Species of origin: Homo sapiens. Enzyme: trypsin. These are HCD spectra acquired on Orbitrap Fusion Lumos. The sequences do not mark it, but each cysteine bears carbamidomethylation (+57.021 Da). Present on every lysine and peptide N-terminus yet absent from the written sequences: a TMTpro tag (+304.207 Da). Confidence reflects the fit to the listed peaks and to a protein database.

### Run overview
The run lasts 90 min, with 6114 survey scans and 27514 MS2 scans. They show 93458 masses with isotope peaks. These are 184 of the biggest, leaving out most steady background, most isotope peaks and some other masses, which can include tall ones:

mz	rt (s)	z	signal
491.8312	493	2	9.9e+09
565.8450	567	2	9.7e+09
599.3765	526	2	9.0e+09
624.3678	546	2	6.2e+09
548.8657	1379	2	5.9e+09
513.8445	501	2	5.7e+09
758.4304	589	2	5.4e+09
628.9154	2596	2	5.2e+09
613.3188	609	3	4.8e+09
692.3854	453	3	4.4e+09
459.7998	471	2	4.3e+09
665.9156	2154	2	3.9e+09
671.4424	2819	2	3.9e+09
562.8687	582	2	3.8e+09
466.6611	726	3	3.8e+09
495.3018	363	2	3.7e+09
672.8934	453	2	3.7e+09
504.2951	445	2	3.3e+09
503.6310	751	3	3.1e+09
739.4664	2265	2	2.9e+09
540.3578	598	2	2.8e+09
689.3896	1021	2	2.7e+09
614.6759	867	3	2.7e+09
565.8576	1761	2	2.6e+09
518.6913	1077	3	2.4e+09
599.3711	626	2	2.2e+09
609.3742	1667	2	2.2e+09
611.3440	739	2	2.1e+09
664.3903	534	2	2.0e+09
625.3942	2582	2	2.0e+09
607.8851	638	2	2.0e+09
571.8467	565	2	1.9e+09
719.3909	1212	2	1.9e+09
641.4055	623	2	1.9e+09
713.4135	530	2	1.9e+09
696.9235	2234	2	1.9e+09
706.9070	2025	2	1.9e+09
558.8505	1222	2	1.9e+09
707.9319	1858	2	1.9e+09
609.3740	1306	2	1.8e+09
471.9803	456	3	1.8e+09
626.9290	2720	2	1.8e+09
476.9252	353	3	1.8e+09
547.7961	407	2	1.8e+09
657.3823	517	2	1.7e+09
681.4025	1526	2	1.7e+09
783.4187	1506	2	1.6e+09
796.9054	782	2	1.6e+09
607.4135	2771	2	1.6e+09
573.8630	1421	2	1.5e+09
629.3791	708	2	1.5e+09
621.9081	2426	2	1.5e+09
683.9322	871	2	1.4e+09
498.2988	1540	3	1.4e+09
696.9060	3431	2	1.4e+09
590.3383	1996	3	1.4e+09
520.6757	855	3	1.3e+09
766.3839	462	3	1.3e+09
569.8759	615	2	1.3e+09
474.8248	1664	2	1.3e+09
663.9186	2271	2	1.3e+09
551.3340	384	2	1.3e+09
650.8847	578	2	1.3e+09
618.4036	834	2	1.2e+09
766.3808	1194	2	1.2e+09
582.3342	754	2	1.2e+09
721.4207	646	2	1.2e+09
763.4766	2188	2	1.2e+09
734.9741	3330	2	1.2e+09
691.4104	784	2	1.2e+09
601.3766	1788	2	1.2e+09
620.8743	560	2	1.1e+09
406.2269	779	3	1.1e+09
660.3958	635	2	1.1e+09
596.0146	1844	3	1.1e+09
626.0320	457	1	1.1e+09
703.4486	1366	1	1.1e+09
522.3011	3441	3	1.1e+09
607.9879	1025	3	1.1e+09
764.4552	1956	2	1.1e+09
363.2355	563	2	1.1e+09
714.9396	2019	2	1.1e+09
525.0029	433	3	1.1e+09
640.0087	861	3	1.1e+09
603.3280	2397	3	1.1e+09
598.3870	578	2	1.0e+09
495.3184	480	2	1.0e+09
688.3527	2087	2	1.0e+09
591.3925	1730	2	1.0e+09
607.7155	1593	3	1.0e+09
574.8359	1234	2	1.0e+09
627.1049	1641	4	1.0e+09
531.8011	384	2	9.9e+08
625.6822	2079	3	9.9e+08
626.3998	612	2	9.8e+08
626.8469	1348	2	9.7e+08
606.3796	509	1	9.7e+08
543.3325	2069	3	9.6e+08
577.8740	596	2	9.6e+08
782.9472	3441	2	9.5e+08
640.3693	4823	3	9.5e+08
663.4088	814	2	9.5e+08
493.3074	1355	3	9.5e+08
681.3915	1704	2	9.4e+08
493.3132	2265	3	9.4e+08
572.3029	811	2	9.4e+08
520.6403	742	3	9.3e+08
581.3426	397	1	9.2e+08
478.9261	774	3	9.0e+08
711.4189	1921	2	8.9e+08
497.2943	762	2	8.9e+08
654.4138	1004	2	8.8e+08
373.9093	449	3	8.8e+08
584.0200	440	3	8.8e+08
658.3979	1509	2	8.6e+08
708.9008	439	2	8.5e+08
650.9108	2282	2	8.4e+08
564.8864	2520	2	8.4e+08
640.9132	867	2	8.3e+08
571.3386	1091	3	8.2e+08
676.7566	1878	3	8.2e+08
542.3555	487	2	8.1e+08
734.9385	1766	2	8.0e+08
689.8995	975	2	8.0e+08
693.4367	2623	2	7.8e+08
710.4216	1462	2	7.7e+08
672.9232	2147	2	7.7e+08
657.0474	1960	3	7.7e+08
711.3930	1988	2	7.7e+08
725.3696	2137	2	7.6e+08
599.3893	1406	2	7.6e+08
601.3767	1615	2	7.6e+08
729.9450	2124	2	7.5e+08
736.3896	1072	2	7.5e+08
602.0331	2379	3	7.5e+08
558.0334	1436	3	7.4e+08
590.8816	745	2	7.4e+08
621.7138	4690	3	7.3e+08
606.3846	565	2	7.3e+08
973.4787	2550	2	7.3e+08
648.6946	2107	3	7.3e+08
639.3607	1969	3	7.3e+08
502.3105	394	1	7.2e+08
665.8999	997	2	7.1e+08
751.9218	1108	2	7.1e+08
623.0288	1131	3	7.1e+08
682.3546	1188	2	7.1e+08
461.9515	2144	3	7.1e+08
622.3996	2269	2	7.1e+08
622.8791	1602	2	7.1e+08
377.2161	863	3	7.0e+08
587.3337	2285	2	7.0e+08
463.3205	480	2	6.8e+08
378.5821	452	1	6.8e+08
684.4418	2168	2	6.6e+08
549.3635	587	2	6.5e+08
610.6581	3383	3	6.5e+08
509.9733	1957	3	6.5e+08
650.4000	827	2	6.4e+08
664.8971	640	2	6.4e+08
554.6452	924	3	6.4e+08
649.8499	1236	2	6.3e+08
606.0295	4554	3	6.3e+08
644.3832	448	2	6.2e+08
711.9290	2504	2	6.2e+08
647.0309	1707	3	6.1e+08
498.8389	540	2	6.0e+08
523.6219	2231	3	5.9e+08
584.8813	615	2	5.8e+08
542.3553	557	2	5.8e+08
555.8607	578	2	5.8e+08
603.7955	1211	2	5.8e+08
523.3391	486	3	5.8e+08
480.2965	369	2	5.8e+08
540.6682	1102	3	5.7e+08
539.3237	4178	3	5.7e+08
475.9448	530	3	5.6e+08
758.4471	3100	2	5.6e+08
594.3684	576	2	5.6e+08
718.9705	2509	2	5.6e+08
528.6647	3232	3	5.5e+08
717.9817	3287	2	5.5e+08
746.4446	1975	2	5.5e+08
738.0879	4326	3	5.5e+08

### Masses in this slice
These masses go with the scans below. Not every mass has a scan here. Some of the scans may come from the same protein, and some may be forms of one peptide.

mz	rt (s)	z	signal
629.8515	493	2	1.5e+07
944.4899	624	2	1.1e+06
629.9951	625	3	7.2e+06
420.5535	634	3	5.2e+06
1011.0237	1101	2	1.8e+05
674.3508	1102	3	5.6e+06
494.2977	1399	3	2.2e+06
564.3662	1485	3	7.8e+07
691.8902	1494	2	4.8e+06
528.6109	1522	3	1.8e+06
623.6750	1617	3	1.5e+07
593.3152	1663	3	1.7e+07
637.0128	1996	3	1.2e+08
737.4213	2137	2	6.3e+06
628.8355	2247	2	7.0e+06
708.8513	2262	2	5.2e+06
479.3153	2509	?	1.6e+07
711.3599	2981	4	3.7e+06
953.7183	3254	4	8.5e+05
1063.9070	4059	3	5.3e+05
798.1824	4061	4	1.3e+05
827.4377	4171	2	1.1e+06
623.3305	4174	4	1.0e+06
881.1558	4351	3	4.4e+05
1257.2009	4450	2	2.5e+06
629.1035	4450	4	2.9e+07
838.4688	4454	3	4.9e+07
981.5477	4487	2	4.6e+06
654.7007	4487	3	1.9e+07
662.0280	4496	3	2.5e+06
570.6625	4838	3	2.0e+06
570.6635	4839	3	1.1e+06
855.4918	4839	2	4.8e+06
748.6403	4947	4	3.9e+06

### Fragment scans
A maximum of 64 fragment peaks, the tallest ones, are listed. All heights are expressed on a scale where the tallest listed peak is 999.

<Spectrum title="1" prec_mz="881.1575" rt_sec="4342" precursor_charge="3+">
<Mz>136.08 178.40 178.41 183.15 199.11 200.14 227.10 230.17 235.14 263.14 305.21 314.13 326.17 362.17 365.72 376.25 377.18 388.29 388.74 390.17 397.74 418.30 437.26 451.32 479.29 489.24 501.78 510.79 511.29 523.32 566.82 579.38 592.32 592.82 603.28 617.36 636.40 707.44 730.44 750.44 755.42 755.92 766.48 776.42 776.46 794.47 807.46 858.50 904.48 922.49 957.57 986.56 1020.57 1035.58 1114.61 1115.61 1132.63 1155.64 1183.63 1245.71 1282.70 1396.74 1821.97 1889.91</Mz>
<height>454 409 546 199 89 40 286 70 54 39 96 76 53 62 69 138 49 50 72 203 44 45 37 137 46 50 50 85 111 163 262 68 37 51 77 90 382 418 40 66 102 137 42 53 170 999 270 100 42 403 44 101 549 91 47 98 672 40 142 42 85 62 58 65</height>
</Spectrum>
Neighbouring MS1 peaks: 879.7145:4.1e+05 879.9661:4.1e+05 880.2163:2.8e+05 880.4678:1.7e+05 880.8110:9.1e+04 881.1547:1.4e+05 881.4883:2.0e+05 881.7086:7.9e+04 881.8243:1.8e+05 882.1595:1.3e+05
Interpreted peaks: imm Y (136.08), internal PE-CO (199.11), internal PE (227.10), internal YV-CO (235.14), internal YV (263.14), cleaved tag (305.21), internal SPE (314.13), internal PIN[Deamidated] (326.17), b1 (376.25), internal YVN (377.18), internal PEY (390.17), internal PEYV (489.24), b2 (523.32), y8++ (566.82), y2 (579.38), internal PEYVN (603.28), b3 (636.40), b4 (707.44), y4 (750.44), a5 (766.48), b5-H2O (776.46), b5 (794.47), y5 (807.46), y6 (922.49), b7 (1020.57), y7 (1035.58), y8-NH3 (1115.61), y8 (1132.63), a8 (1155.64), b8 (1183.63), y9 (1245.71), b9 (1282.70), b10 (1396.74)
Hits:
- AFLASPEYVNLPIN[Deamidated]GNGKQ [98%]
Protein: Glutathione S-transferase P (GSTP1, P09211)

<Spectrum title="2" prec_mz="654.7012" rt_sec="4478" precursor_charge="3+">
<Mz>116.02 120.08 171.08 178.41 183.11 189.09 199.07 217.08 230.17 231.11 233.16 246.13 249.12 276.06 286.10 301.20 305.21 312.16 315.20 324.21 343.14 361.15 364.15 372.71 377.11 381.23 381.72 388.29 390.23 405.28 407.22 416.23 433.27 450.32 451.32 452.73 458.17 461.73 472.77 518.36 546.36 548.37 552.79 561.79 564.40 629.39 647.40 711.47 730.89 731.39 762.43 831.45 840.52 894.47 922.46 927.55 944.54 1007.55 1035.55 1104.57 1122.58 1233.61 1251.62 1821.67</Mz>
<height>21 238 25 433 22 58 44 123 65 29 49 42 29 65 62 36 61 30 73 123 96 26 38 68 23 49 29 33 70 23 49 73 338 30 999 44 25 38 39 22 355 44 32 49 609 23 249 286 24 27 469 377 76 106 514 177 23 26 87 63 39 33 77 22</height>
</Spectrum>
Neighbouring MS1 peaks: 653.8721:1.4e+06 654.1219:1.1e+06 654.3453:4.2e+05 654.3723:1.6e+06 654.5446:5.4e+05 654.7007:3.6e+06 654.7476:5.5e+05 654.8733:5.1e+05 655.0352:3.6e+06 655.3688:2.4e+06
Interpreted peaks: imm F (120.08), internal TD-CO (189.09), internal TD-H2O (199.07), internal TD (217.08), internal DC (276.06), cleaved tag (305.21), internal CIS-H2O (343.14), internal CIS (361.15), internal SEF (364.15), internal TDC (377.11), a1 (405.28), b1 (433.27), y1 (451.32), a2 (518.36), b2 (546.36), y2 (564.40), b3-H2O (629.39), b3 (647.40), y3 (711.47), b4 (762.43), y4 (840.52), a5 (894.47), b5 (922.46), y5 (927.55), a6 (1007.55), b6 (1035.55), b7-H2O (1104.57), b7 (1122.58), b8-H2O (1233.61), b8 (1251.62)
Hits:
- QLTDCISEFLK [99%]
Protein: Ubiquitin carboxyl-terminal hydrolase 48 (USP48, Q86UV5)

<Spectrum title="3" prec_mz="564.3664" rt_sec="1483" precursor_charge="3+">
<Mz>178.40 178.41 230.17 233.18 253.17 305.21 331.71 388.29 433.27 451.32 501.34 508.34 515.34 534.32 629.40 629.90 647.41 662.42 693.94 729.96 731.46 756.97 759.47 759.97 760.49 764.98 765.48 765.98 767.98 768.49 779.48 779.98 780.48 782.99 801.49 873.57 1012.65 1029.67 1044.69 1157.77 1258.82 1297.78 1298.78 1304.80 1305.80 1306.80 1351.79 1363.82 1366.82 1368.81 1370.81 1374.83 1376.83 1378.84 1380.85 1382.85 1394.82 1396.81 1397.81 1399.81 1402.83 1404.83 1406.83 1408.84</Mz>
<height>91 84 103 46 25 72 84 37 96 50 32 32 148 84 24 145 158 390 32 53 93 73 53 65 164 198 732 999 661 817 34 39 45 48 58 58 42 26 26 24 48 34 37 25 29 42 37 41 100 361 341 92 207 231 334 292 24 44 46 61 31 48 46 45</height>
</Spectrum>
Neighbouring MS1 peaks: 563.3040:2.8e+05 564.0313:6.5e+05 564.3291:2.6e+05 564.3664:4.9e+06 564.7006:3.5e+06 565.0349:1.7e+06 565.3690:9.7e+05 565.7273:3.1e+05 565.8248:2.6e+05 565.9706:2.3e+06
Interpreted peaks: cleaved tag (305.21), y4++ (331.71), b1 (433.27), y1 (451.32), y2 (508.34), b6++ (515.34), b2 (534.32), b3-H2O (629.40), b3 (647.41), y4 (662.42), b4 (760.49), y5-NH3 (801.49), b5 (873.57), b6-NH3 (1012.65), b6 (1029.67), y7 (1044.69), y8 (1157.77), y9 (1258.82)
Hits:
- QTLLLRPGGK [99%]
Protein: CCAAT/enhancer-binding protein zeta (CEBPZ, Q03701)

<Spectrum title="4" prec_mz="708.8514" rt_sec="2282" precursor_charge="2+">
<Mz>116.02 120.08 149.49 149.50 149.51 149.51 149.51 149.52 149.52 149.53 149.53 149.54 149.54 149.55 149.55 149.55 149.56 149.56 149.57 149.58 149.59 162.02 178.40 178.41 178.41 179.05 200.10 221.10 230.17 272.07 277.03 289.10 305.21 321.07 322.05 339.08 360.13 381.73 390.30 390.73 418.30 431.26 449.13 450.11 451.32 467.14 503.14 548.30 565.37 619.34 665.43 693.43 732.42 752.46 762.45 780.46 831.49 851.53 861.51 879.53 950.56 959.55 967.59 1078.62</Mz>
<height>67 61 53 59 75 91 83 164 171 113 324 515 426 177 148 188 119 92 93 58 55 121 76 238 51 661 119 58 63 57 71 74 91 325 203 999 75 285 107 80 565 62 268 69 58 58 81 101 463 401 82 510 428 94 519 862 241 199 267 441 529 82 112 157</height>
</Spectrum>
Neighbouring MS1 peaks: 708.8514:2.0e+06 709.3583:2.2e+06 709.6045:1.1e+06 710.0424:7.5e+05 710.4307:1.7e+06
Interpreted peaks: imm F (120.08), y1 (179.05), internal AQ (200.10), internal QC (289.10), cleaved tag (305.21), y2-H2O (321.07), y2 (339.08), internal AQC (360.13), a1 (390.30), b1 (418.30), y3-H2O (449.13), y3-NH3 (450.11), y3 (467.14), b2 (565.37), a3 (665.43), b3 (693.43), a4 (752.46), b4-H2O (762.45), b4 (780.46), a5 (851.53), b5-H2O (861.51), b5 (879.53), b6 (950.56), b7 (1078.62)
Hits:
- LFQSVAQCC [99%]
Protein: CCR4-NOT transcription complex subunit 1 (CNOT1, A5YKK6)

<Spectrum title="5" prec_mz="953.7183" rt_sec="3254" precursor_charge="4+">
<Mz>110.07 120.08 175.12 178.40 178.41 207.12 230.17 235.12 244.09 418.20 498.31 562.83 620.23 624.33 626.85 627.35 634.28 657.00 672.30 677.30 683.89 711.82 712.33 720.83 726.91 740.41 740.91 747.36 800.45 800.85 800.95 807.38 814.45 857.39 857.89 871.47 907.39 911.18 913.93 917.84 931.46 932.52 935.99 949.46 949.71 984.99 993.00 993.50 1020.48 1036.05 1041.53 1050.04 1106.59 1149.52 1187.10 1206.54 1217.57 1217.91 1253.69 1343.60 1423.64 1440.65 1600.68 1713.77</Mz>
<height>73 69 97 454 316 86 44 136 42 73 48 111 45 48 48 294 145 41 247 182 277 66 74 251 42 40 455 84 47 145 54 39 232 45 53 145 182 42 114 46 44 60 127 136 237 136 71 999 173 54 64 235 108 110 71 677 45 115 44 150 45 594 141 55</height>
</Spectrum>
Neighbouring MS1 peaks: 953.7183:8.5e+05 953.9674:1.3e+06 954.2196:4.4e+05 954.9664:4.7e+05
Interpreted peaks: imm H (110.07), imm F (120.08), y1 (175.12), internal PH-CO (207.12), internal PH (235.12), internal NE (244.09), y3 (418.20), b3++ (498.31), b4++ (562.83), b5++ (627.35), y5 (634.28), y11++ (672.30), b6++ (683.89), y12-H2O++ (711.82), y12-H2O++ 13C (712.33), y12++ (720.83), b7++ (740.91), y6 (747.36), y13++ (800.85), b8++ (814.45), y14++ (857.39), y14++ 13C (857.89), b9++ (871.47), y7 (907.39), y15++ (913.93), b18+++ (931.46), b10++ (935.99), p-NH3++++ (949.46), p-NH3++++ 13C (949.71), b11-NH3++ (984.99), b11++ (993.50), y8 (1020.48), b12-NH3++ (1041.53), b12++ (1050.04), b13++ (1106.59), y9 (1149.52), y10 (1206.54), b5 (1253.69), y11 (1343.60), y12 (1440.65), y13 (1600.68), y14 (1713.77)
Hits:
- KEEEELNFNEDILCPHGELCISENER [99%]
Protein: Ubiquitin carboxyl-terminal hydrolase 48 (USP48, Q86UV5)

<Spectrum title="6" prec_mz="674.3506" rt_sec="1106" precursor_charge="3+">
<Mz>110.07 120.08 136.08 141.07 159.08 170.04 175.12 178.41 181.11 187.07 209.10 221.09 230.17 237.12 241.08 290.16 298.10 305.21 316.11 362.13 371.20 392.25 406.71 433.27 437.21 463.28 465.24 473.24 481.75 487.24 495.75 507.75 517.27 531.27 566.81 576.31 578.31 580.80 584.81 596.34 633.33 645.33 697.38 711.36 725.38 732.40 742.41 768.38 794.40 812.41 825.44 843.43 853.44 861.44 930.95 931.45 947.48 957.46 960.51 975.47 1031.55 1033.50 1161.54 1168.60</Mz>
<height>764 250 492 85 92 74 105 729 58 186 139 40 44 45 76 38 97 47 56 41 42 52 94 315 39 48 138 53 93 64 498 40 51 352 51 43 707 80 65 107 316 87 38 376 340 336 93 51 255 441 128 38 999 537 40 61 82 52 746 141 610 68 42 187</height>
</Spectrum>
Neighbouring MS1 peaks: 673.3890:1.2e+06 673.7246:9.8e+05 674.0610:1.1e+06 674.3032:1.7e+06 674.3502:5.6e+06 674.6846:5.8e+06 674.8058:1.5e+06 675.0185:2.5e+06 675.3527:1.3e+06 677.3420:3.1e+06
Interpreted peaks: imm H (110.07), imm F (120.08), internal AD-CO (159.08), y1 (175.12), internal HA-CO (181.11), internal AD (187.07), internal HA (209.10), cleaved tag (305.21), y3-NH3 (371.20), b1 (392.25), internal HAVE (437.21), b2 (463.28), b6-NH3++ (487.24), b6++ (495.75), b7++ (531.27), y5 (576.31), b3 (578.31), b8++ (580.80), y11++ (584.81), y6 (633.33), b9++ (645.33), a4 (697.38), b4 (725.38), y7 (732.40), a5 (825.44), y8-H2O (843.43), b5 (853.44), y8 (861.44), y9 (960.51), y10 (1031.55), y11 (1168.60)
Hits:
- SADFQHAVEVGSTNVR [99%]
Protein: Pyridoxal phosphate homeostasis protein (PLPBP, O94903)

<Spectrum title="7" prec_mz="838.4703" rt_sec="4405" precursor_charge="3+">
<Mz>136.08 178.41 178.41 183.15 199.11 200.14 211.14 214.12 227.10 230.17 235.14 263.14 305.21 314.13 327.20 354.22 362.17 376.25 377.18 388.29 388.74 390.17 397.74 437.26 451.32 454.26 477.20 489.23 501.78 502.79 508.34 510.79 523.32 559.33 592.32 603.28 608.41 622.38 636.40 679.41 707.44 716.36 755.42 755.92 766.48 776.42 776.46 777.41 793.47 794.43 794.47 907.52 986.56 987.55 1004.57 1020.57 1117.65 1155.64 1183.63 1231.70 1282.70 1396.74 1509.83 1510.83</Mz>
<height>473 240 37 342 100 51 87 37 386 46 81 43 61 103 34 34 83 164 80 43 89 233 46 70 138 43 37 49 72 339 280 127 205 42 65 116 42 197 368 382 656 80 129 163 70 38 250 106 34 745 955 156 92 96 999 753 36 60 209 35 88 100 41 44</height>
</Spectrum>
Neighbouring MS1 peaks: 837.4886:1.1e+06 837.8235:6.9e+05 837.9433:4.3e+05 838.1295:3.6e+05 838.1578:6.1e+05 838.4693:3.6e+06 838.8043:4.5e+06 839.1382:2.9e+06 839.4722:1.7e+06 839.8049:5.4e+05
Against scan 1, this peptide measures about 128.06 Da lighter. Shared peaks include scan 1's b2, b3, b4, b5, b7, b8, b9 and b10. Moved by the same mass: that scan's y2 to 451.32 (y1 here), y4 to 622.38 (y3 here), y5 to 679.41 (y4 here), y6 to 794.43 (y5 here), y7 to 907.52 (y6 here).
Interpreted peaks: imm Y (136.08), internal LP-CO (183.15), internal PE-CO (199.11), internal LP (211.14), internal VN (214.12), internal PE (227.10), internal YV-CO (235.14), internal YV (263.14), cleaved tag (305.21), internal SPE (314.13), internal VNL (327.20), b1 (376.25), internal YVN (377.18), internal PEY (390.17), y1 (451.32), y6++ (454.26), internal SPEY (477.20), internal PEYV (489.23), y7++ (502.79), y2 (508.34), b2 (523.32), y8++ (559.33), internal PEYVN (603.28), a3 (608.41), y3 (622.38), b3 (636.40), y4 (679.41), b4 (707.44), internal PEYVNL (716.36), a5 (766.48), b5-H2O (776.46), y5-NH3 (777.41), y5 (794.43), b5 (794.47), y6 (907.52), y7-NH3 (987.55), y7 (1004.57), b7 (1020.57), y8 (1117.65), a8 (1155.64), b8 (1183.63), y9 (1231.70), b9 (1282.70), b10 (1396.74), b11 (1509.83), b11 13C (1510.83)
Hits:
- AFLASPEYVNLPIN[Deamidated]GNGK [99%]
Protein: Glutathione S-transferase P (GSTP1, P09211)

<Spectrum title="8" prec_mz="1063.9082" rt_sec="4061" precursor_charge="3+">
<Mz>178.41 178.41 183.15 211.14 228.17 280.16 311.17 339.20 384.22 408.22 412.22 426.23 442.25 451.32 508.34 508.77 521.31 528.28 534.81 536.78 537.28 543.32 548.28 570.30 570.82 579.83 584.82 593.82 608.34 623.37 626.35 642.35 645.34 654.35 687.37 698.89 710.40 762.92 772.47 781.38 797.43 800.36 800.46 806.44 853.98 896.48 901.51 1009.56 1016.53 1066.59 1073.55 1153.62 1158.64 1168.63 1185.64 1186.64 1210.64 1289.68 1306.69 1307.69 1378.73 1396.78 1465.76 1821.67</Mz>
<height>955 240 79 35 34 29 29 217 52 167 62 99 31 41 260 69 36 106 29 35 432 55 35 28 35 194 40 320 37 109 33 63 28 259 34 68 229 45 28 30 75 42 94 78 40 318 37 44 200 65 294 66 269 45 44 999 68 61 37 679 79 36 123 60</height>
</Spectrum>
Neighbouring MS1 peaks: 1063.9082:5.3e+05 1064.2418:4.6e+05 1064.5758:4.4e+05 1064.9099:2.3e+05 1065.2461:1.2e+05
Interpreted peaks: internal IP-CO (183.15), internal IP (211.14), internal PLQ (339.20), internal PGSGI (412.22), internal PLQS (426.23), b6-H2O++ (442.25), y1 (451.32), y2 (508.34), b7++ (508.77), b8-H2O++ (528.28), b8++ (537.28), b2 (543.32), b9-H2O++ (584.82), b9++ (593.82), y3 (623.37), internal PLQSIS (626.35), b10++ (642.35), y10-H2O++ (645.34), y10++ (654.35), b4 (687.37), b11++ (698.89), y4 (710.40), b12++ (762.92), a5 (772.47), b13-H2O++ (797.43), b5 (800.46), b13++ (806.44), b14-H2O++ (853.98), y5 (896.48), b6 (901.51), y6 (1009.56), b7 (1016.53), y7 (1066.59), b8 (1073.55), y8 (1153.62), a9 (1158.64), b9-H2O (1168.63), b9 (1186.64), y9 (1210.64), y10-H2O (1289.68), y10 (1307.69), y11 (1378.73), b11 (1396.78), y12 (1465.76)
Hits:
- THSGLTDGIPLQSISAPGSGIWSDGK [99%]
Protein: CCR4-NOT transcription complex subunit 1 (CNOT1, A5YKK6)

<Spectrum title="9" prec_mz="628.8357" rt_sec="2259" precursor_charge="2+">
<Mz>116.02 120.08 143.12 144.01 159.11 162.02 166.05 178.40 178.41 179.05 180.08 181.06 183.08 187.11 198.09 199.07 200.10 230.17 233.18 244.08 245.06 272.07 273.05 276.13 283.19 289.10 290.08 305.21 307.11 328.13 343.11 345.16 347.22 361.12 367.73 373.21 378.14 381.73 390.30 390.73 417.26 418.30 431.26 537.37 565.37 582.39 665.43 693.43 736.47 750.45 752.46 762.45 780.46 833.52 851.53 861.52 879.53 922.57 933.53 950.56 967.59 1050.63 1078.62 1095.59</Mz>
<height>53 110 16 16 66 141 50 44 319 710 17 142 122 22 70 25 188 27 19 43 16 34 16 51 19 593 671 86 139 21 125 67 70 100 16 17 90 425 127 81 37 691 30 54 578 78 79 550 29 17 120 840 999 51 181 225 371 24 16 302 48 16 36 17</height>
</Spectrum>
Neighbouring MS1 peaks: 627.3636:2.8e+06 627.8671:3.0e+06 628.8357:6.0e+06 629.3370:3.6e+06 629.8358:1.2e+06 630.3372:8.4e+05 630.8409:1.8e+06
Compared with scan 4, the neutral mass is about 160.03 Da lighter. The peaks in common include that scan's b1, b2, b3, b4, b5, b6, b7 and y1. Shifted by that mass: that scan's y3 to 307.11 (y2 here).
Interpreted peaks: imm F (120.08), internal SV-CO (159.11), y1 (179.05), internal SV (187.11), internal AQ (200.10), internal FQ (276.13), y2-H2O (289.10), y2-NH3 (290.08), cleaved tag (305.21), y2 (307.11), y3-NH3 (361.12), y3 (378.14), a1 (390.30), b1 (418.30), a2 (537.37), b2 (565.37), a3 (665.43), b3 (693.43), a4 (752.46), b4-H2O (762.45), b4 (780.46), a5 (851.53), b5-H2O (861.52), b5 (879.53), a6 (922.57), b6-NH3 (933.53), b6 (950.56), a7 (1050.63), b7 (1078.62)
Hits:
- LFQSVAQC [99%]
Protein: CCR4-NOT transcription complex subunit 1 (CNOT1, A5YKK6)

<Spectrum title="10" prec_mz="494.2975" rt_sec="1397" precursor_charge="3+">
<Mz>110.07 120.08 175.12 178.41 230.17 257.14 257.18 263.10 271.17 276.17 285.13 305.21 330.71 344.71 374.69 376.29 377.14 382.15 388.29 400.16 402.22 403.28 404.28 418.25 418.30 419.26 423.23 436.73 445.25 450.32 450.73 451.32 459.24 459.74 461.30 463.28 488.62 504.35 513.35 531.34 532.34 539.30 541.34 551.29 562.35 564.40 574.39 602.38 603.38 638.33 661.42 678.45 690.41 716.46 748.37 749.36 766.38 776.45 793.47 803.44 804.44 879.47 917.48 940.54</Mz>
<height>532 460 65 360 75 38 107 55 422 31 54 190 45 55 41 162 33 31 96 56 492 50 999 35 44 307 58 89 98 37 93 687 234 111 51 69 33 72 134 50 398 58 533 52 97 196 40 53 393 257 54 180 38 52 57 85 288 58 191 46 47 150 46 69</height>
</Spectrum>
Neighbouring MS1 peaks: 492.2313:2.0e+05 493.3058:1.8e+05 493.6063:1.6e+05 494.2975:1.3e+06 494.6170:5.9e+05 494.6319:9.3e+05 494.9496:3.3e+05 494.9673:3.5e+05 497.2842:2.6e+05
Interpreted peaks: imm H (110.07), imm F (120.08), internal HF-CO (257.14), internal FD (263.10), b2++ (271.17), internal HF (285.13), cleaved tag (305.21), b3++ (344.71), a1 (376.29), internal FDN (377.14), internal HFD (400.16), b4++ (402.22), b1 (404.28), b5-NH3++ (450.73), y1 (451.32), b5++ (459.24), p-NH3+++ (488.62), a2 (513.35), y6++ (539.30), b2 (541.34), y2 (564.40), y3-NH3 (661.42), y3 (678.45), y4-NH3 (776.45), y4 (793.47), b4 (803.44), b4 13C (804.44), b5 (917.48), y5 (940.54)
Hits:
- VHFDNLK [99%]
Protein: CCAAT/enhancer-binding protein zeta (CEBPZ, Q03701)

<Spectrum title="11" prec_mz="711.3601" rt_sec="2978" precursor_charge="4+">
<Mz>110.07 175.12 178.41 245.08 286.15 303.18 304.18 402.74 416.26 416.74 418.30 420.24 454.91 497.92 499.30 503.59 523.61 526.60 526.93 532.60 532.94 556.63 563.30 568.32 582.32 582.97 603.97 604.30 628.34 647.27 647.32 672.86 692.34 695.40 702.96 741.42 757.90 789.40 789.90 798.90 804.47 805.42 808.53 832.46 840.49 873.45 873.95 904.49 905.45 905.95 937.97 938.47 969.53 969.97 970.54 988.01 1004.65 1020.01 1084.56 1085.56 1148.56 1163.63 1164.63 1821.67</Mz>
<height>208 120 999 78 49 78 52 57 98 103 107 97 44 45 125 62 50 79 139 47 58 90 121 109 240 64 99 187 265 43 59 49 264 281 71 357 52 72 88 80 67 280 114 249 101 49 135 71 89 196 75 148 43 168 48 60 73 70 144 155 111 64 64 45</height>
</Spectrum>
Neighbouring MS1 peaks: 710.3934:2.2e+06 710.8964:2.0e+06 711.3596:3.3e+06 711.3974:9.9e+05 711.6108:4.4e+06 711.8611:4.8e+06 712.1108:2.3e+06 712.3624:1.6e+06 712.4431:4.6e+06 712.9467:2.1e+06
Interpreted peaks: imm H (110.07), y1 (175.12), y2-NH3 (286.15), y2 (303.18), y3 (416.26), b4++ (416.74), b1 (418.30), y4-CH4SO (499.30), b10+++ (503.59), b11+++ (532.60), b11+++ 13C (532.94), y4 (563.30), b7++ (582.32), b13+++ (603.97), b13+++ 13C (604.30), y5-CH4SO (628.34), internal PTM[Oxidation]SVD (647.27), y5 (692.34), b3 (695.40), y6-CH4SO (741.42), b11-H2O++ (789.40), b11-H2O++ 13C (789.90), a4 (804.47), y6 (805.42), b4 (832.46), y7-CH4SO (840.49), y7 (904.49), b13++ (905.45), y8-CH4SO (969.53), b14++ (969.97), y8-CH4SO 13C (970.54), y9-CH4SO (1084.56), y9-CH4SO 13C (1085.56), y9 (1148.56), b7 (1163.63), b7 13C (1164.63)
Hits:
- IYNHPPHPTM[Oxidation]SVDEVLEM[Oxidation]LQR [99%]
Protein: CCR4-NOT transcription complex subunit 1 (CNOT1, A5YKK6)

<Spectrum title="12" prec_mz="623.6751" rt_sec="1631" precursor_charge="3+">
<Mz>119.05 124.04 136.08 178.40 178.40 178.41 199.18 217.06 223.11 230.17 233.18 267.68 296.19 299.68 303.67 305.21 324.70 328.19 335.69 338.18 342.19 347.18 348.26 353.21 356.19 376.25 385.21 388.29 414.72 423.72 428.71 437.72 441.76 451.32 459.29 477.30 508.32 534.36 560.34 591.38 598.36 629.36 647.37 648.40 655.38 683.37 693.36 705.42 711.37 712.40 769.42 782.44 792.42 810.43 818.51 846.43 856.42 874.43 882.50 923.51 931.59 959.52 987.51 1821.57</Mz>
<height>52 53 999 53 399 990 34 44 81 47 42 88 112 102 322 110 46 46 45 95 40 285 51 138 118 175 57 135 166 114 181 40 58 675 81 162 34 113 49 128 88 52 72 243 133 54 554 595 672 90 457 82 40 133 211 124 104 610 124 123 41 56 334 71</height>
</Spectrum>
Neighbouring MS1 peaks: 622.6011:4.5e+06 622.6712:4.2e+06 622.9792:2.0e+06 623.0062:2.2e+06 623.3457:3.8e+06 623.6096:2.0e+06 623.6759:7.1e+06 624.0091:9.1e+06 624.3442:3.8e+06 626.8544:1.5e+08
Interpreted peaks: imm Y (136.08), y2-CH4SO++ (267.68), y3-CH4SO++ (296.19), y2++ (299.68), cleaved tag (305.21), y3++ (328.19), a1 (348.26), y5-CH4SO++ (353.21), b1 (376.25), y5++ (385.21), y6++ (441.76), y1 (451.32), b2-H2O (459.29), b2 (477.30), y2-CH4SO (534.36), b3-CH4SO (560.34), y3-CH4SO (591.38), y2 (598.36), b4-CH4SO (647.37), y4-CH4SO (648.40), y3 (655.38), a4 (683.37), b4-H2O (693.36), y5-CH4SO (705.42), b4 (711.37), y4 (712.40), y5 (769.42), b5-CH4SO (810.43), y6-CH4SO (818.51), a5 (846.43), b5-H2O (856.42), b5 (874.43), y6 (882.50), b6-CH4SO (923.51), y7-CH4SO (931.59), a6 (959.52), b6 (987.51)
Hits:
- ATM[Oxidation]SYLLGGGM[Oxidation]K [99%]
Protein: Tetratricopeptide repeat protein 19, mitochondrial (TTC19, Q6DKK2)

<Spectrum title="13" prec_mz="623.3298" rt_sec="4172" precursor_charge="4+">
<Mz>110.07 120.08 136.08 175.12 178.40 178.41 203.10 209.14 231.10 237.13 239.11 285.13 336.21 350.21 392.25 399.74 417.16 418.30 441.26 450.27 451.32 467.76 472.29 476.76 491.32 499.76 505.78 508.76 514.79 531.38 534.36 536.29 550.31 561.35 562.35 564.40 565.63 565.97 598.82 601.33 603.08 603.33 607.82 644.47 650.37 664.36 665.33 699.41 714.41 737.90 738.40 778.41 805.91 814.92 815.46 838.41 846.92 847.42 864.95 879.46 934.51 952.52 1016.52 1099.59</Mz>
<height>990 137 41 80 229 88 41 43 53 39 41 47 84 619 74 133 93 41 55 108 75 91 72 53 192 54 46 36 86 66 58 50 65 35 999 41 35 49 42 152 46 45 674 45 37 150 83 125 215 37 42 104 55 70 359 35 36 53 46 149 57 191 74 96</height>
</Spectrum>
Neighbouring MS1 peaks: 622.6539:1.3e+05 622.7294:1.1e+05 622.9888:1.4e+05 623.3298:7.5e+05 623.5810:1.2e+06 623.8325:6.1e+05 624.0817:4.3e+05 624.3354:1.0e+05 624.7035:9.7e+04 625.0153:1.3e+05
Interpreted peaks: imm H (110.07), imm F (120.08), y1 (175.12), internal TE-CO (203.10), internal HV-CO (209.14), internal TE (231.10), internal HV (237.13), internal HT (239.11), internal FH (285.13), b4++ (350.21), b1 (392.25), b5++ (399.74), internal TEAD (417.16), b6-H2O++ (441.26), b6++ (450.27), y4-CH4SO (472.29), y8-CH4SO++ (476.76), b2 (491.32), y8-H2O++ (499.76), b7-H2O++ (505.78), y8++ (508.76), b7++ (514.79), a3 (534.36), y4 (536.29), b8++ (550.31), b3 (562.35), b9-H2O++ (598.82), y5-CH4SO (601.33), b9++ (607.82), b10++ (664.36), y5 (665.33), b4 (699.41), y6-CH4SO (714.41), b11++ (737.90), b11++ 13C (738.40), y6 (778.41), y14-CH4SO++ (814.92), y7-CH4SO (815.46), y14++ (846.92), y14++ 13C (847.42), y7 (879.46), y8-CH4SO (952.52), y8 (1016.52), y9-CH4SO (1099.59)
Hits:
- SVAHVTEADLFHTIETLM[Oxidation]R [99%]
Protein: CCR4-NOT transcription complex subunit 1 (CNOT1, A5YKK6)

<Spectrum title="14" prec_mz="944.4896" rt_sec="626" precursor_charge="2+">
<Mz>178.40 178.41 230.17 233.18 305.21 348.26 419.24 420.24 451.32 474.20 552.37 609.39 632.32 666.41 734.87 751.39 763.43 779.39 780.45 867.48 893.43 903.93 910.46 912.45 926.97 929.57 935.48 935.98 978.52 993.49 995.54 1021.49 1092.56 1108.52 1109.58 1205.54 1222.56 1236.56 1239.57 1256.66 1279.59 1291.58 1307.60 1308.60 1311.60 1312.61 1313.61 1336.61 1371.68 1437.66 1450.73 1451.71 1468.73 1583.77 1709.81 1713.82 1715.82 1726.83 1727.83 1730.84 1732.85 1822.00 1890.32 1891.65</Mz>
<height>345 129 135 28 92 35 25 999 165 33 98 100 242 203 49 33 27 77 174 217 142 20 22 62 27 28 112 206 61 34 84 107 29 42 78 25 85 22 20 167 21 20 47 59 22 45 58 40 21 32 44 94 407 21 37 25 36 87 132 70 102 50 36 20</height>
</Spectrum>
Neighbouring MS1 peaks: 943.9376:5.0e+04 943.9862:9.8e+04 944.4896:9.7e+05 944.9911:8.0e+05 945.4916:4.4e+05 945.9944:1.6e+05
Interpreted peaks: cleaved tag (305.21), b1 (420.24), y1 (451.32), internal PDFN (474.20), y2 (552.37), y3 (609.39), b3 (632.32), y4 (666.41), y11++ (734.87), a4 (751.39), y5-NH3 (763.43), b4 (779.39), y5 (780.45), y6 (867.48), b5 (893.43), p-H2O++ (935.48), p-NH3++ (935.98), y7-NH3 (978.52), a6 (993.49), y7 (995.54), b6 (1021.49), y8-NH3 (1092.56), b7 (1108.52), y8 (1109.58), b8-NH3 (1205.54), b8 (1222.56), y9 (1256.66), b9 (1279.59), b10 (1336.61), y10 (1371.68), b11 (1437.66), y11-H2O (1450.73), y11-NH3 (1451.71), y11 (1468.73)
Hits:
- DPDFNQSNGGTK [99%]
Protein: Ubiquitin carboxyl-terminal hydrolase 48 (USP48, Q86UV5)

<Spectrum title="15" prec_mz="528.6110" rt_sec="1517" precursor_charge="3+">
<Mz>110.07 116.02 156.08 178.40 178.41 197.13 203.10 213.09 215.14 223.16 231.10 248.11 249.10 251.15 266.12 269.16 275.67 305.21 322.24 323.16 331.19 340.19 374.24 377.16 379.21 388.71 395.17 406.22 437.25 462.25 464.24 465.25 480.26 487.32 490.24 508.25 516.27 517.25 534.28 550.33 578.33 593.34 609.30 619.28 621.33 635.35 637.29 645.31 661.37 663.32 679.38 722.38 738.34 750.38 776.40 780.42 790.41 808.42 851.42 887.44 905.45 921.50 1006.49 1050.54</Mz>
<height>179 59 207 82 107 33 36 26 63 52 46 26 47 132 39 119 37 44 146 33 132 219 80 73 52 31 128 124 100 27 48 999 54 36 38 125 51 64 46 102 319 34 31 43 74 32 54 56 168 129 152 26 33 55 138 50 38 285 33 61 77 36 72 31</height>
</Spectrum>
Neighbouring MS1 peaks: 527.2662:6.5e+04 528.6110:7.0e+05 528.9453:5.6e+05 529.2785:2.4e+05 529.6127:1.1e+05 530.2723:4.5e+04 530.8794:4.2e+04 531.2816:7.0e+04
Interpreted peaks: imm H (110.07), y1 (156.08), internal IT-H2O (197.13), internal TE-CO (203.10), internal TE-H2O (213.09), internal IT (215.14), internal TE (231.10), y2-H2O (251.15), internal QH (266.12), y2 (269.16), cleaved tag (305.21), y5-H2O++ (323.16), internal EQH-H2O (377.16), internal QHL (379.21), y6++ (388.71), internal EQH (395.17), y3 (406.22), a1 (437.25), b1 (465.25), internal LEQH (508.25), y4-H2O (516.27), y4-NH3 (517.25), y4 (534.28), a2 (550.33), b2 (578.33), y5-H2O (645.31), b3-H2O (661.37), y5 (663.32), b3 (679.38), y6 (776.40), a4 (780.42), b4-H2O (790.41), b4 (808.42), y7-H2O (887.44), y7 (905.45), b5 (921.50), y8 (1006.49), b6 (1050.54)
Hits:
- CITELEQHLH [99%]
Protein: CCR4-NOT transcription complex subunit 1 (CNOT1, A5YKK6)

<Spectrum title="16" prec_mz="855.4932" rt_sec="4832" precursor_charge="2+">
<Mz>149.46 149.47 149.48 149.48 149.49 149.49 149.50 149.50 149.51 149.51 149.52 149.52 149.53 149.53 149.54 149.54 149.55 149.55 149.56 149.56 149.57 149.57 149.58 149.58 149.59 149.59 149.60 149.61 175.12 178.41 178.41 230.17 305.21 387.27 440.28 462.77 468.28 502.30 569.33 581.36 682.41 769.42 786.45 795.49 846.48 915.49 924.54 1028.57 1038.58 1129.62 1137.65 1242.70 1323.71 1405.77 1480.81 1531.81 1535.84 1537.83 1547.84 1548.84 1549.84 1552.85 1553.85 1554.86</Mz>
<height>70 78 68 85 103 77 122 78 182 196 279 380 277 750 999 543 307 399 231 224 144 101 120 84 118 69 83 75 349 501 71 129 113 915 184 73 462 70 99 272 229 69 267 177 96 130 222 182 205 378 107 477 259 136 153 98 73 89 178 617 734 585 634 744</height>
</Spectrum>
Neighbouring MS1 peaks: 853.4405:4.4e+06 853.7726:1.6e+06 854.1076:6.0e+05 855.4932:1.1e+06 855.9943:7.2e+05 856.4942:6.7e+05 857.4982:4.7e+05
Interpreted peaks: y1 (175.12), cleaved tag (305.21), y3 (387.27), a1 (440.28), b1 (468.28), y4 (502.30), b2 (581.36), b3 (682.41), y7-NH3 (769.42), y7 (786.45), b4 (795.49), p-H2O++ (846.48), y8 (915.49), b5 (924.54), y9 (1028.57), b6 (1038.58), y10 (1129.62), b7 (1137.65), y11 (1242.70), b9 (1323.71)
Hits:
- YLTLENVADLVR [99%]
Protein: Tripeptidyl-peptidase 1 (TPP1, O14773)

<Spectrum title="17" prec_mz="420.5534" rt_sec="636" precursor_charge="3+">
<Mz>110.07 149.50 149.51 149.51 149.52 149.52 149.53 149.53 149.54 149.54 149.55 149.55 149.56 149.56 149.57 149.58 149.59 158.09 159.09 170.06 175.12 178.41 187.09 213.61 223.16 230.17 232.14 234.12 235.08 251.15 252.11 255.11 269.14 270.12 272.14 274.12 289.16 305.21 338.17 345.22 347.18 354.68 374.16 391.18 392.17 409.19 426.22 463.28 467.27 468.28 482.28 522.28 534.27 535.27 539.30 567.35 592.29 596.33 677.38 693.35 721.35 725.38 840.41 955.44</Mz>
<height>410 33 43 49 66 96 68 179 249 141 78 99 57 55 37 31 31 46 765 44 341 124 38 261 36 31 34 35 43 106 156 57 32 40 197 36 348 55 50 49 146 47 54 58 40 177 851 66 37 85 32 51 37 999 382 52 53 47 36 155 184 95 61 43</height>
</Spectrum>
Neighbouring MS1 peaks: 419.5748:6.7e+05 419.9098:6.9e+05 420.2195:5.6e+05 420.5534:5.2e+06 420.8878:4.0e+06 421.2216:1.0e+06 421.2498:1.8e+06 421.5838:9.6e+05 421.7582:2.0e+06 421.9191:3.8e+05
Interpreted peaks: imm H (110.07), y1-NH3 (158.09), imm W (159.09), y1 (175.12), y3++ (213.61), internal LH-CO (223.16), internal LH (251.15), internal HN (252.11), y2-NH3 (272.14), y2 (289.16), cleaved tag (305.21), y5-NH3++ (354.68), y3-NH3 (409.19), y3 (426.22), y4-NH3 (522.28), b6-H2O++ (534.27), b2 (535.27), y4 (539.30), a3 (693.35), b3 (721.35), y5 (725.38), y6 (840.41)
Hits:
- DDWLHNR [99%]
Protein: CCAAT/enhancer-binding protein zeta (CEBPZ, Q03701)

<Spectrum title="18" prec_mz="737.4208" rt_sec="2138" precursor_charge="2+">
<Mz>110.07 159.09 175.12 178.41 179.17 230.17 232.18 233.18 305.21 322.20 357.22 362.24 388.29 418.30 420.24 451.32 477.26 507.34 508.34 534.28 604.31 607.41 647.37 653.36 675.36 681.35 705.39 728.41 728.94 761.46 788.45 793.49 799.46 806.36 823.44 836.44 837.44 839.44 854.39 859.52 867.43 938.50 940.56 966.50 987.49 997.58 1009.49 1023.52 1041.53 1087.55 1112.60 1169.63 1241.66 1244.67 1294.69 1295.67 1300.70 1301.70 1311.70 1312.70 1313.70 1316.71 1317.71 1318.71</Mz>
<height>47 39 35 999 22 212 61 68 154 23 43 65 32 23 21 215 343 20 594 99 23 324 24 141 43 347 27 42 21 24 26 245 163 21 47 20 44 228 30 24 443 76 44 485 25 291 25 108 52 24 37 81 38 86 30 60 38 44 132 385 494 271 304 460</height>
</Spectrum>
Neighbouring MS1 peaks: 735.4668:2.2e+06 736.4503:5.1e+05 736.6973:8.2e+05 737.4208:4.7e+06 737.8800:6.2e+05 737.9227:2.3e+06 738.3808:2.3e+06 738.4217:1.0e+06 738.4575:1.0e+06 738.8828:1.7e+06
Interpreted peaks: imm W (159.09), cleaved tag (305.21), b1 (362.24), y1 (451.32), b2 (477.26), y2 (508.34), b3 (534.28), y3 (607.41), a4 (653.36), b4 (681.35), p-H2O++ (728.41), y4 (793.49), a5 (839.44), b5 (867.43), a6 (938.50), y5 (940.56), b6 (966.50), y6 (997.58), b7 (1023.52), y7 (1112.60)
Hits:
- GDGFWVGK [99%]
Protein: a variant or close relative of Ubiquitin carboxyl-terminal hydrolase 48 (USP48, Q86UV5)

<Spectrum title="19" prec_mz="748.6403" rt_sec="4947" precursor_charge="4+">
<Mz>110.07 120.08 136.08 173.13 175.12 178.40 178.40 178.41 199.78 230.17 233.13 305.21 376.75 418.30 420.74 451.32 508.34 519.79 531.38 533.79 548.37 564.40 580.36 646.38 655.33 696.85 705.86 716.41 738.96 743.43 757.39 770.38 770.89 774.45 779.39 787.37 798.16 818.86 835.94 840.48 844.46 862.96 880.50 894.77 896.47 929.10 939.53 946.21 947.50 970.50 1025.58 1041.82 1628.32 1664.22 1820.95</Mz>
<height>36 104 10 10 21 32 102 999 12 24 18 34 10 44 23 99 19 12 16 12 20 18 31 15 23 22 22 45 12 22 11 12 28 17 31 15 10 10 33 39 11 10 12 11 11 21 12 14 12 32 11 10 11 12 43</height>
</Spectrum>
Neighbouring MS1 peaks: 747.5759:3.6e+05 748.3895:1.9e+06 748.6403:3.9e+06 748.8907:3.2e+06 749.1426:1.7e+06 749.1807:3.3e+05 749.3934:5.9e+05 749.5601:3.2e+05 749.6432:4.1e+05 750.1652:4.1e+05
Interpreted peaks: imm H (110.07), imm F (120.08), imm Y (136.08), cleaved tag (305.21), y4++ (420.74), y1 (451.32), b6++ (533.79), y2 (580.36), b3 (646.38), b8++ (655.33), b9-H2O++ (696.85), b9++ (705.86), b10-H2O++ (770.38), b10-H2O++ 13C (770.89), b10++ (779.39), b11++ (835.94), y4 (840.48), b5 (880.50)
Hits:
- NLNPHWNETFLFEGFPYEK with an M+1 precursor [98%]
Protein: Synaptotagmin-7 (SYT7, O43581)

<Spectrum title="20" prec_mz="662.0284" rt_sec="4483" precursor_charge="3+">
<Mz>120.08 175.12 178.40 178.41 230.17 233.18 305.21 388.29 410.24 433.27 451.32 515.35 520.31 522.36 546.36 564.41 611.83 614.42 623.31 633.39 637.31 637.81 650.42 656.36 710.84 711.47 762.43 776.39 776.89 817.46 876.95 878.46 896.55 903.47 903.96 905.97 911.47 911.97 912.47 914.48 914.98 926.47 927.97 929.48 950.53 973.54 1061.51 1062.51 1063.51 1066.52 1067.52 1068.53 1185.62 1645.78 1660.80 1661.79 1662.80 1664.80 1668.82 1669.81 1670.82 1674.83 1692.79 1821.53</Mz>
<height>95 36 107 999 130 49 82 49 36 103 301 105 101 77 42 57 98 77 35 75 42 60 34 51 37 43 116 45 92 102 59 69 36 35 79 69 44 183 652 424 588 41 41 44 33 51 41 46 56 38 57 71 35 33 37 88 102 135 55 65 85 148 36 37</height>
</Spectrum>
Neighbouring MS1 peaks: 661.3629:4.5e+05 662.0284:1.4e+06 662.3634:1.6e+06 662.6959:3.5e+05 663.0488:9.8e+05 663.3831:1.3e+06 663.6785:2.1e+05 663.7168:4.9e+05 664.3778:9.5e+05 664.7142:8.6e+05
Interpreted peaks: imm F (120.08), cleaved tag (305.21), b1 (433.27), y1 (451.32), b2 (546.36), y2 (564.41), y7++ (611.83), p-NH3+++ (656.36), y3 (711.47), b4 (762.43)
Hits:
- QLTDCISEFLK and a sodium ion in place of a proton (+21.982 Da), position not fixed by the fragments [40%]
Protein: Ubiquitin carboxyl-terminal hydrolase 48 (USP48, Q86UV5), if the peptide is right

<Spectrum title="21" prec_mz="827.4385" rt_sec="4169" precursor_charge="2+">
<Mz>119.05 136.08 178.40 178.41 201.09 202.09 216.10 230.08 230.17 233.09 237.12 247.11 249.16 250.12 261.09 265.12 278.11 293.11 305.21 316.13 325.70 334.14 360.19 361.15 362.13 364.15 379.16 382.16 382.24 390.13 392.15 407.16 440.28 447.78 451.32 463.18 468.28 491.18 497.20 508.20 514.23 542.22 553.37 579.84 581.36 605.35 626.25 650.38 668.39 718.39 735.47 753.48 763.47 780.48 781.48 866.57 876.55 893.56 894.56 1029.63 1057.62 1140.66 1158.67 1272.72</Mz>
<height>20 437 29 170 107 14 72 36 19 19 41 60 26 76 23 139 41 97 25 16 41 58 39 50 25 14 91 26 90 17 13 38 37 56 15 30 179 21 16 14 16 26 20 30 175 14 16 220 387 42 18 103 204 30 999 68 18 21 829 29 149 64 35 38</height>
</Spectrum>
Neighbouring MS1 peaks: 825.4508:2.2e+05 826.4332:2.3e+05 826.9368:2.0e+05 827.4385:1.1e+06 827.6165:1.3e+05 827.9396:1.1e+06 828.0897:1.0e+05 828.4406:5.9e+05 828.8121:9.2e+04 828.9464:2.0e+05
Interpreted peaks: imm Y (136.08), y2-H2O (201.09), internal TN (216.10), internal YT-CO (237.12), internal YT-H2O (247.11), internal NY-CO (250.12), internal YT (265.12), internal NY (278.11), internal YE (293.11), cleaved tag (305.21), internal YTN-H2O (361.15), y3-H2O (364.15), internal YTN (379.16), y3 (382.16), internal NYE (407.16), a1 (440.28), b1 (468.28), internal TNYE (508.20), internal YTNY (542.22), a2 (553.37), b2 (581.36), b3-H2O (650.38), b3 (668.39), a4 (753.48), b4-H2O (763.47), b4 (781.48), a5 (866.57), b5-H2O (876.55), b5 (894.56), a6 (1029.63), b6 (1057.62), b7-H2O (1140.66), b7 (1158.67), b8 (1272.72)
Hits:
- YISLIYTNYEA [99%]
Protein: Glutathione S-transferase P (GSTP1, P09211)

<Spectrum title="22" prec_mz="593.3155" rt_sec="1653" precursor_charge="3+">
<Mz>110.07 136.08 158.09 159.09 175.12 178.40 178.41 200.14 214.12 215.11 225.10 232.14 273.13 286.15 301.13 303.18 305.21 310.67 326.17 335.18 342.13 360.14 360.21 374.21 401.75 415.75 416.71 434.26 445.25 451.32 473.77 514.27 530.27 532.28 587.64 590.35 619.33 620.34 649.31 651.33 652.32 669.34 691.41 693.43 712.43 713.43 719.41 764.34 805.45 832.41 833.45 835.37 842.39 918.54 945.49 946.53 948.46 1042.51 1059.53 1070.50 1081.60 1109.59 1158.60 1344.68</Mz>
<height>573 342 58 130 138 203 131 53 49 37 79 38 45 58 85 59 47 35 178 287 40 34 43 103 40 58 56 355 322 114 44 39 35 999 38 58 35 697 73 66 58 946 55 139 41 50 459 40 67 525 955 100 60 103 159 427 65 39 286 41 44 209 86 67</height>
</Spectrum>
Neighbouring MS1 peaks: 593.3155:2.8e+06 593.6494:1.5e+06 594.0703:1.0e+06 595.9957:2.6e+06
Interpreted peaks: imm H (110.07), imm Y (136.08), y1-NH3 (158.09), imm W (159.09), y1 (175.12), internal VN (214.12), y2-NH3 (215.11), internal HS (225.10), y2 (232.14), internal YH-CO (273.13), y3-NH3 (286.15), internal YH (301.13), y3 (303.18), cleaved tag (305.21), y7-H2O++ (326.17), y7++ (335.18), y4 (374.21), y8++ (416.71), b1 (434.26), y5 (445.25), y6-H2O (514.27), y10++ (530.27), y6 (532.28), p-NH3+++ (587.64), b2 (620.34), y7-H2O (651.33), y7-NH3 (652.32), y7 (669.34), a3 (691.41), b3 (719.41), a4 (805.45), y8 (832.41), b4 (833.45), a5 (918.54), y9 (945.49), b5 (946.53), y10-NH3 (1042.51), y10 (1059.53), a6 (1081.60), b6 (1109.59), y11 (1158.60), y12 (1344.68)
Hits:
- EWVNLYHSAAAGR [99%]
Protein: CCR4-NOT transcription complex subunit 1 (CNOT1, A5YKK6)

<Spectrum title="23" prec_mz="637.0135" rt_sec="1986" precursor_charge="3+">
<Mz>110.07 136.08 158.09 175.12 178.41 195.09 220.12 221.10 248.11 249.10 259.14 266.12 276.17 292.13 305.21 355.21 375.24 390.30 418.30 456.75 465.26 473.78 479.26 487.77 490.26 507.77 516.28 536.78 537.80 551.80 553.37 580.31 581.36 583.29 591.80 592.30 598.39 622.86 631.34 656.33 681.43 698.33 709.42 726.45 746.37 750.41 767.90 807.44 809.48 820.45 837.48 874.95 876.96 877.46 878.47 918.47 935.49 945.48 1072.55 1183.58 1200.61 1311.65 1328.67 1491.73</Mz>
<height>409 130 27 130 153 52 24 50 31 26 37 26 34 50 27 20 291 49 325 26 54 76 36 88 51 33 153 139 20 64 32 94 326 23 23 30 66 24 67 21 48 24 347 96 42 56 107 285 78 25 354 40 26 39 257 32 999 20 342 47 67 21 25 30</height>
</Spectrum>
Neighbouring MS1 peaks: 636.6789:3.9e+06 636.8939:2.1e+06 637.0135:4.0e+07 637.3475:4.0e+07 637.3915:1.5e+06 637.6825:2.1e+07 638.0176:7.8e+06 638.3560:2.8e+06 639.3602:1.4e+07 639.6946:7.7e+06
Interpreted peaks: imm H (110.07), imm Y (136.08), y1-NH3 (158.09), y1 (175.12), internal HG (195.09), y2-NH3 (259.14), internal QH (266.12), y2 (276.17), internal YQ (292.13), cleaved tag (305.21), y3 (375.24), a1 (390.30), b1 (418.30), b5-NH3++ (479.26), b5++ (487.77), y4 (490.26), b6-NH3++ (507.77), b6++ (516.28), y10++ (536.78), b7++ (551.80), a2 (553.37), b8++ (580.31), b2 (581.36), y11-H2O++ (591.80), y11-NH3++ (592.30), p-NH3+++ (631.34), y12-NH3++ (656.33), a3 (681.43), b3 (709.42), y13++ (746.37), y6 (750.41), b11++ (767.90), y7 (807.44), a4 (809.48), b4-NH3 (820.45), b4 (837.48), y8 (878.47), y9-NH3 (918.47), y9 (935.49), y10 (1072.55), y11-NH3 (1183.58), y11 (1200.61), y12-NH3 (1311.65), y12 (1328.67), y13 (1491.73)
Hits:
- LYQQHGAGLFDVTR [99%]
Protein: Tripeptidyl-peptidase 1 (TPP1, O14773)

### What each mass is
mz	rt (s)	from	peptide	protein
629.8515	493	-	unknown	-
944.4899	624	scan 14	DPDFNQSNGGTK	USP48
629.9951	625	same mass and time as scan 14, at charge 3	DPDFNQSNGGTK	USP48
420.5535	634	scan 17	DDWLHNR	CEBPZ
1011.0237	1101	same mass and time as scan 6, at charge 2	SADFQHAVEVGSTNVR	PLPBP
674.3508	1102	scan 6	SADFQHAVEVGSTNVR	PLPBP
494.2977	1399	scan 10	VHFDNLK	CEBPZ
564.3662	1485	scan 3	QTLLLRPGGK	CEBPZ
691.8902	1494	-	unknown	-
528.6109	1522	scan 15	CITELEQHLH	CNOT1
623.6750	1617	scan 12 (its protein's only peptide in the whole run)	ATM[Oxidation]SYLLGGGM[Oxidation]K	TTC19 (rests on one peptide)
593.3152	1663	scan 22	EWVNLYHSAAAGR	CNOT1
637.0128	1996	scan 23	LYQQHGAGLFDVTR	TPP1
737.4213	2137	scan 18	GDGFWVGK	a variant or close relative of USP48
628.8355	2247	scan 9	LFQSVAQC	CNOT1
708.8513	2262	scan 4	LFQSVAQCC	CNOT1
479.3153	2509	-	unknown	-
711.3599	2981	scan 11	IYNHPPHPTM[Oxidation]SVDEVLEM[Oxidation]LQR	CNOT1
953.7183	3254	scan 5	KEEEELNFNEDILCPHGELCISENER	USP48
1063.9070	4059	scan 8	THSGLTDGIPLQSISAPGSGIWSDGK	CNOT1
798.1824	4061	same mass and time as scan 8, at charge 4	THSGLTDGIPLQSISAPGSGIWSDGK	CNOT1
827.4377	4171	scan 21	YISLIYTNYEA	GSTP1
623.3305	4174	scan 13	SVAHVTEADLFHTIETLM[Oxidation]R	CNOT1
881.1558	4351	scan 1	AFLASPEYVNLPIN[Deamidated]GNGKQ	GSTP1
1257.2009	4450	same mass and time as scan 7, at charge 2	AFLASPEYVNLPIN[Deamidated]GNGK	GSTP1
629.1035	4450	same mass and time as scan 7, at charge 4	AFLASPEYVNLPIN[Deamidated]GNGK	GSTP1
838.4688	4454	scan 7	AFLASPEYVNLPIN[Deamidated]GNGK	GSTP1
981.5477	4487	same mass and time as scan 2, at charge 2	QLTDCISEFLK	USP48
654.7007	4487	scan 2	QLTDCISEFLK	USP48
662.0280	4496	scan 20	QLTDCISEFLK and a sodium ion in place of a proton (+21.982 Da), position not fixed by the fragments (only a guess)	USP48, if the peptide is right
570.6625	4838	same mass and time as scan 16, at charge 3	YLTLENVADLVR	TPP1
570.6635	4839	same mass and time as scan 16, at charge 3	YLTLENVADLVR	TPP1
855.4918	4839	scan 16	YLTLENVADLVR	TPP1
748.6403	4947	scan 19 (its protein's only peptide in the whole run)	NLNPHWNETFLFEGFPYEK with an M+1 precursor	SYT7 (rests on one peptide)

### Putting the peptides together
- Scans 1, 7 and 21: 3 peptides of Glutathione S-transferase P (GSTP1, P09211). These scans cover residues 104-114 and 192-210 of its 210 residues.
- Scans 2, 5, 14 and 18: 4 peptides of Ubiquitin carboxyl-terminal hydrolase 48 (USP48, Q86UV5) or of its close relatives. Scan 20 may belong here too.
- Scans 3, 10 and 17: 3 peptides of CCAAT/enhancer-binding protein zeta (CEBPZ, Q03701). These scans cover residues 173-182, 682-688 and 1020-1026 of its 1054 residues.
- Scans 4, 8, 9, 11, 13, 15 and 22: 7 peptides of CCR4-NOT transcription complex subunit 1 (CNOT1, A5YKK6). These scans cover residues 300-325, 855-875, 1615-1624, 1775-1793, 1858-1870 and 2352-2360 of its 2376 residues.
- Scans 16 and 23: 2 peptides of Tripeptidyl-peptidase 1 (TPP1, O14773). These scans cover residues 79-90 and 507-520 of its 563 residues.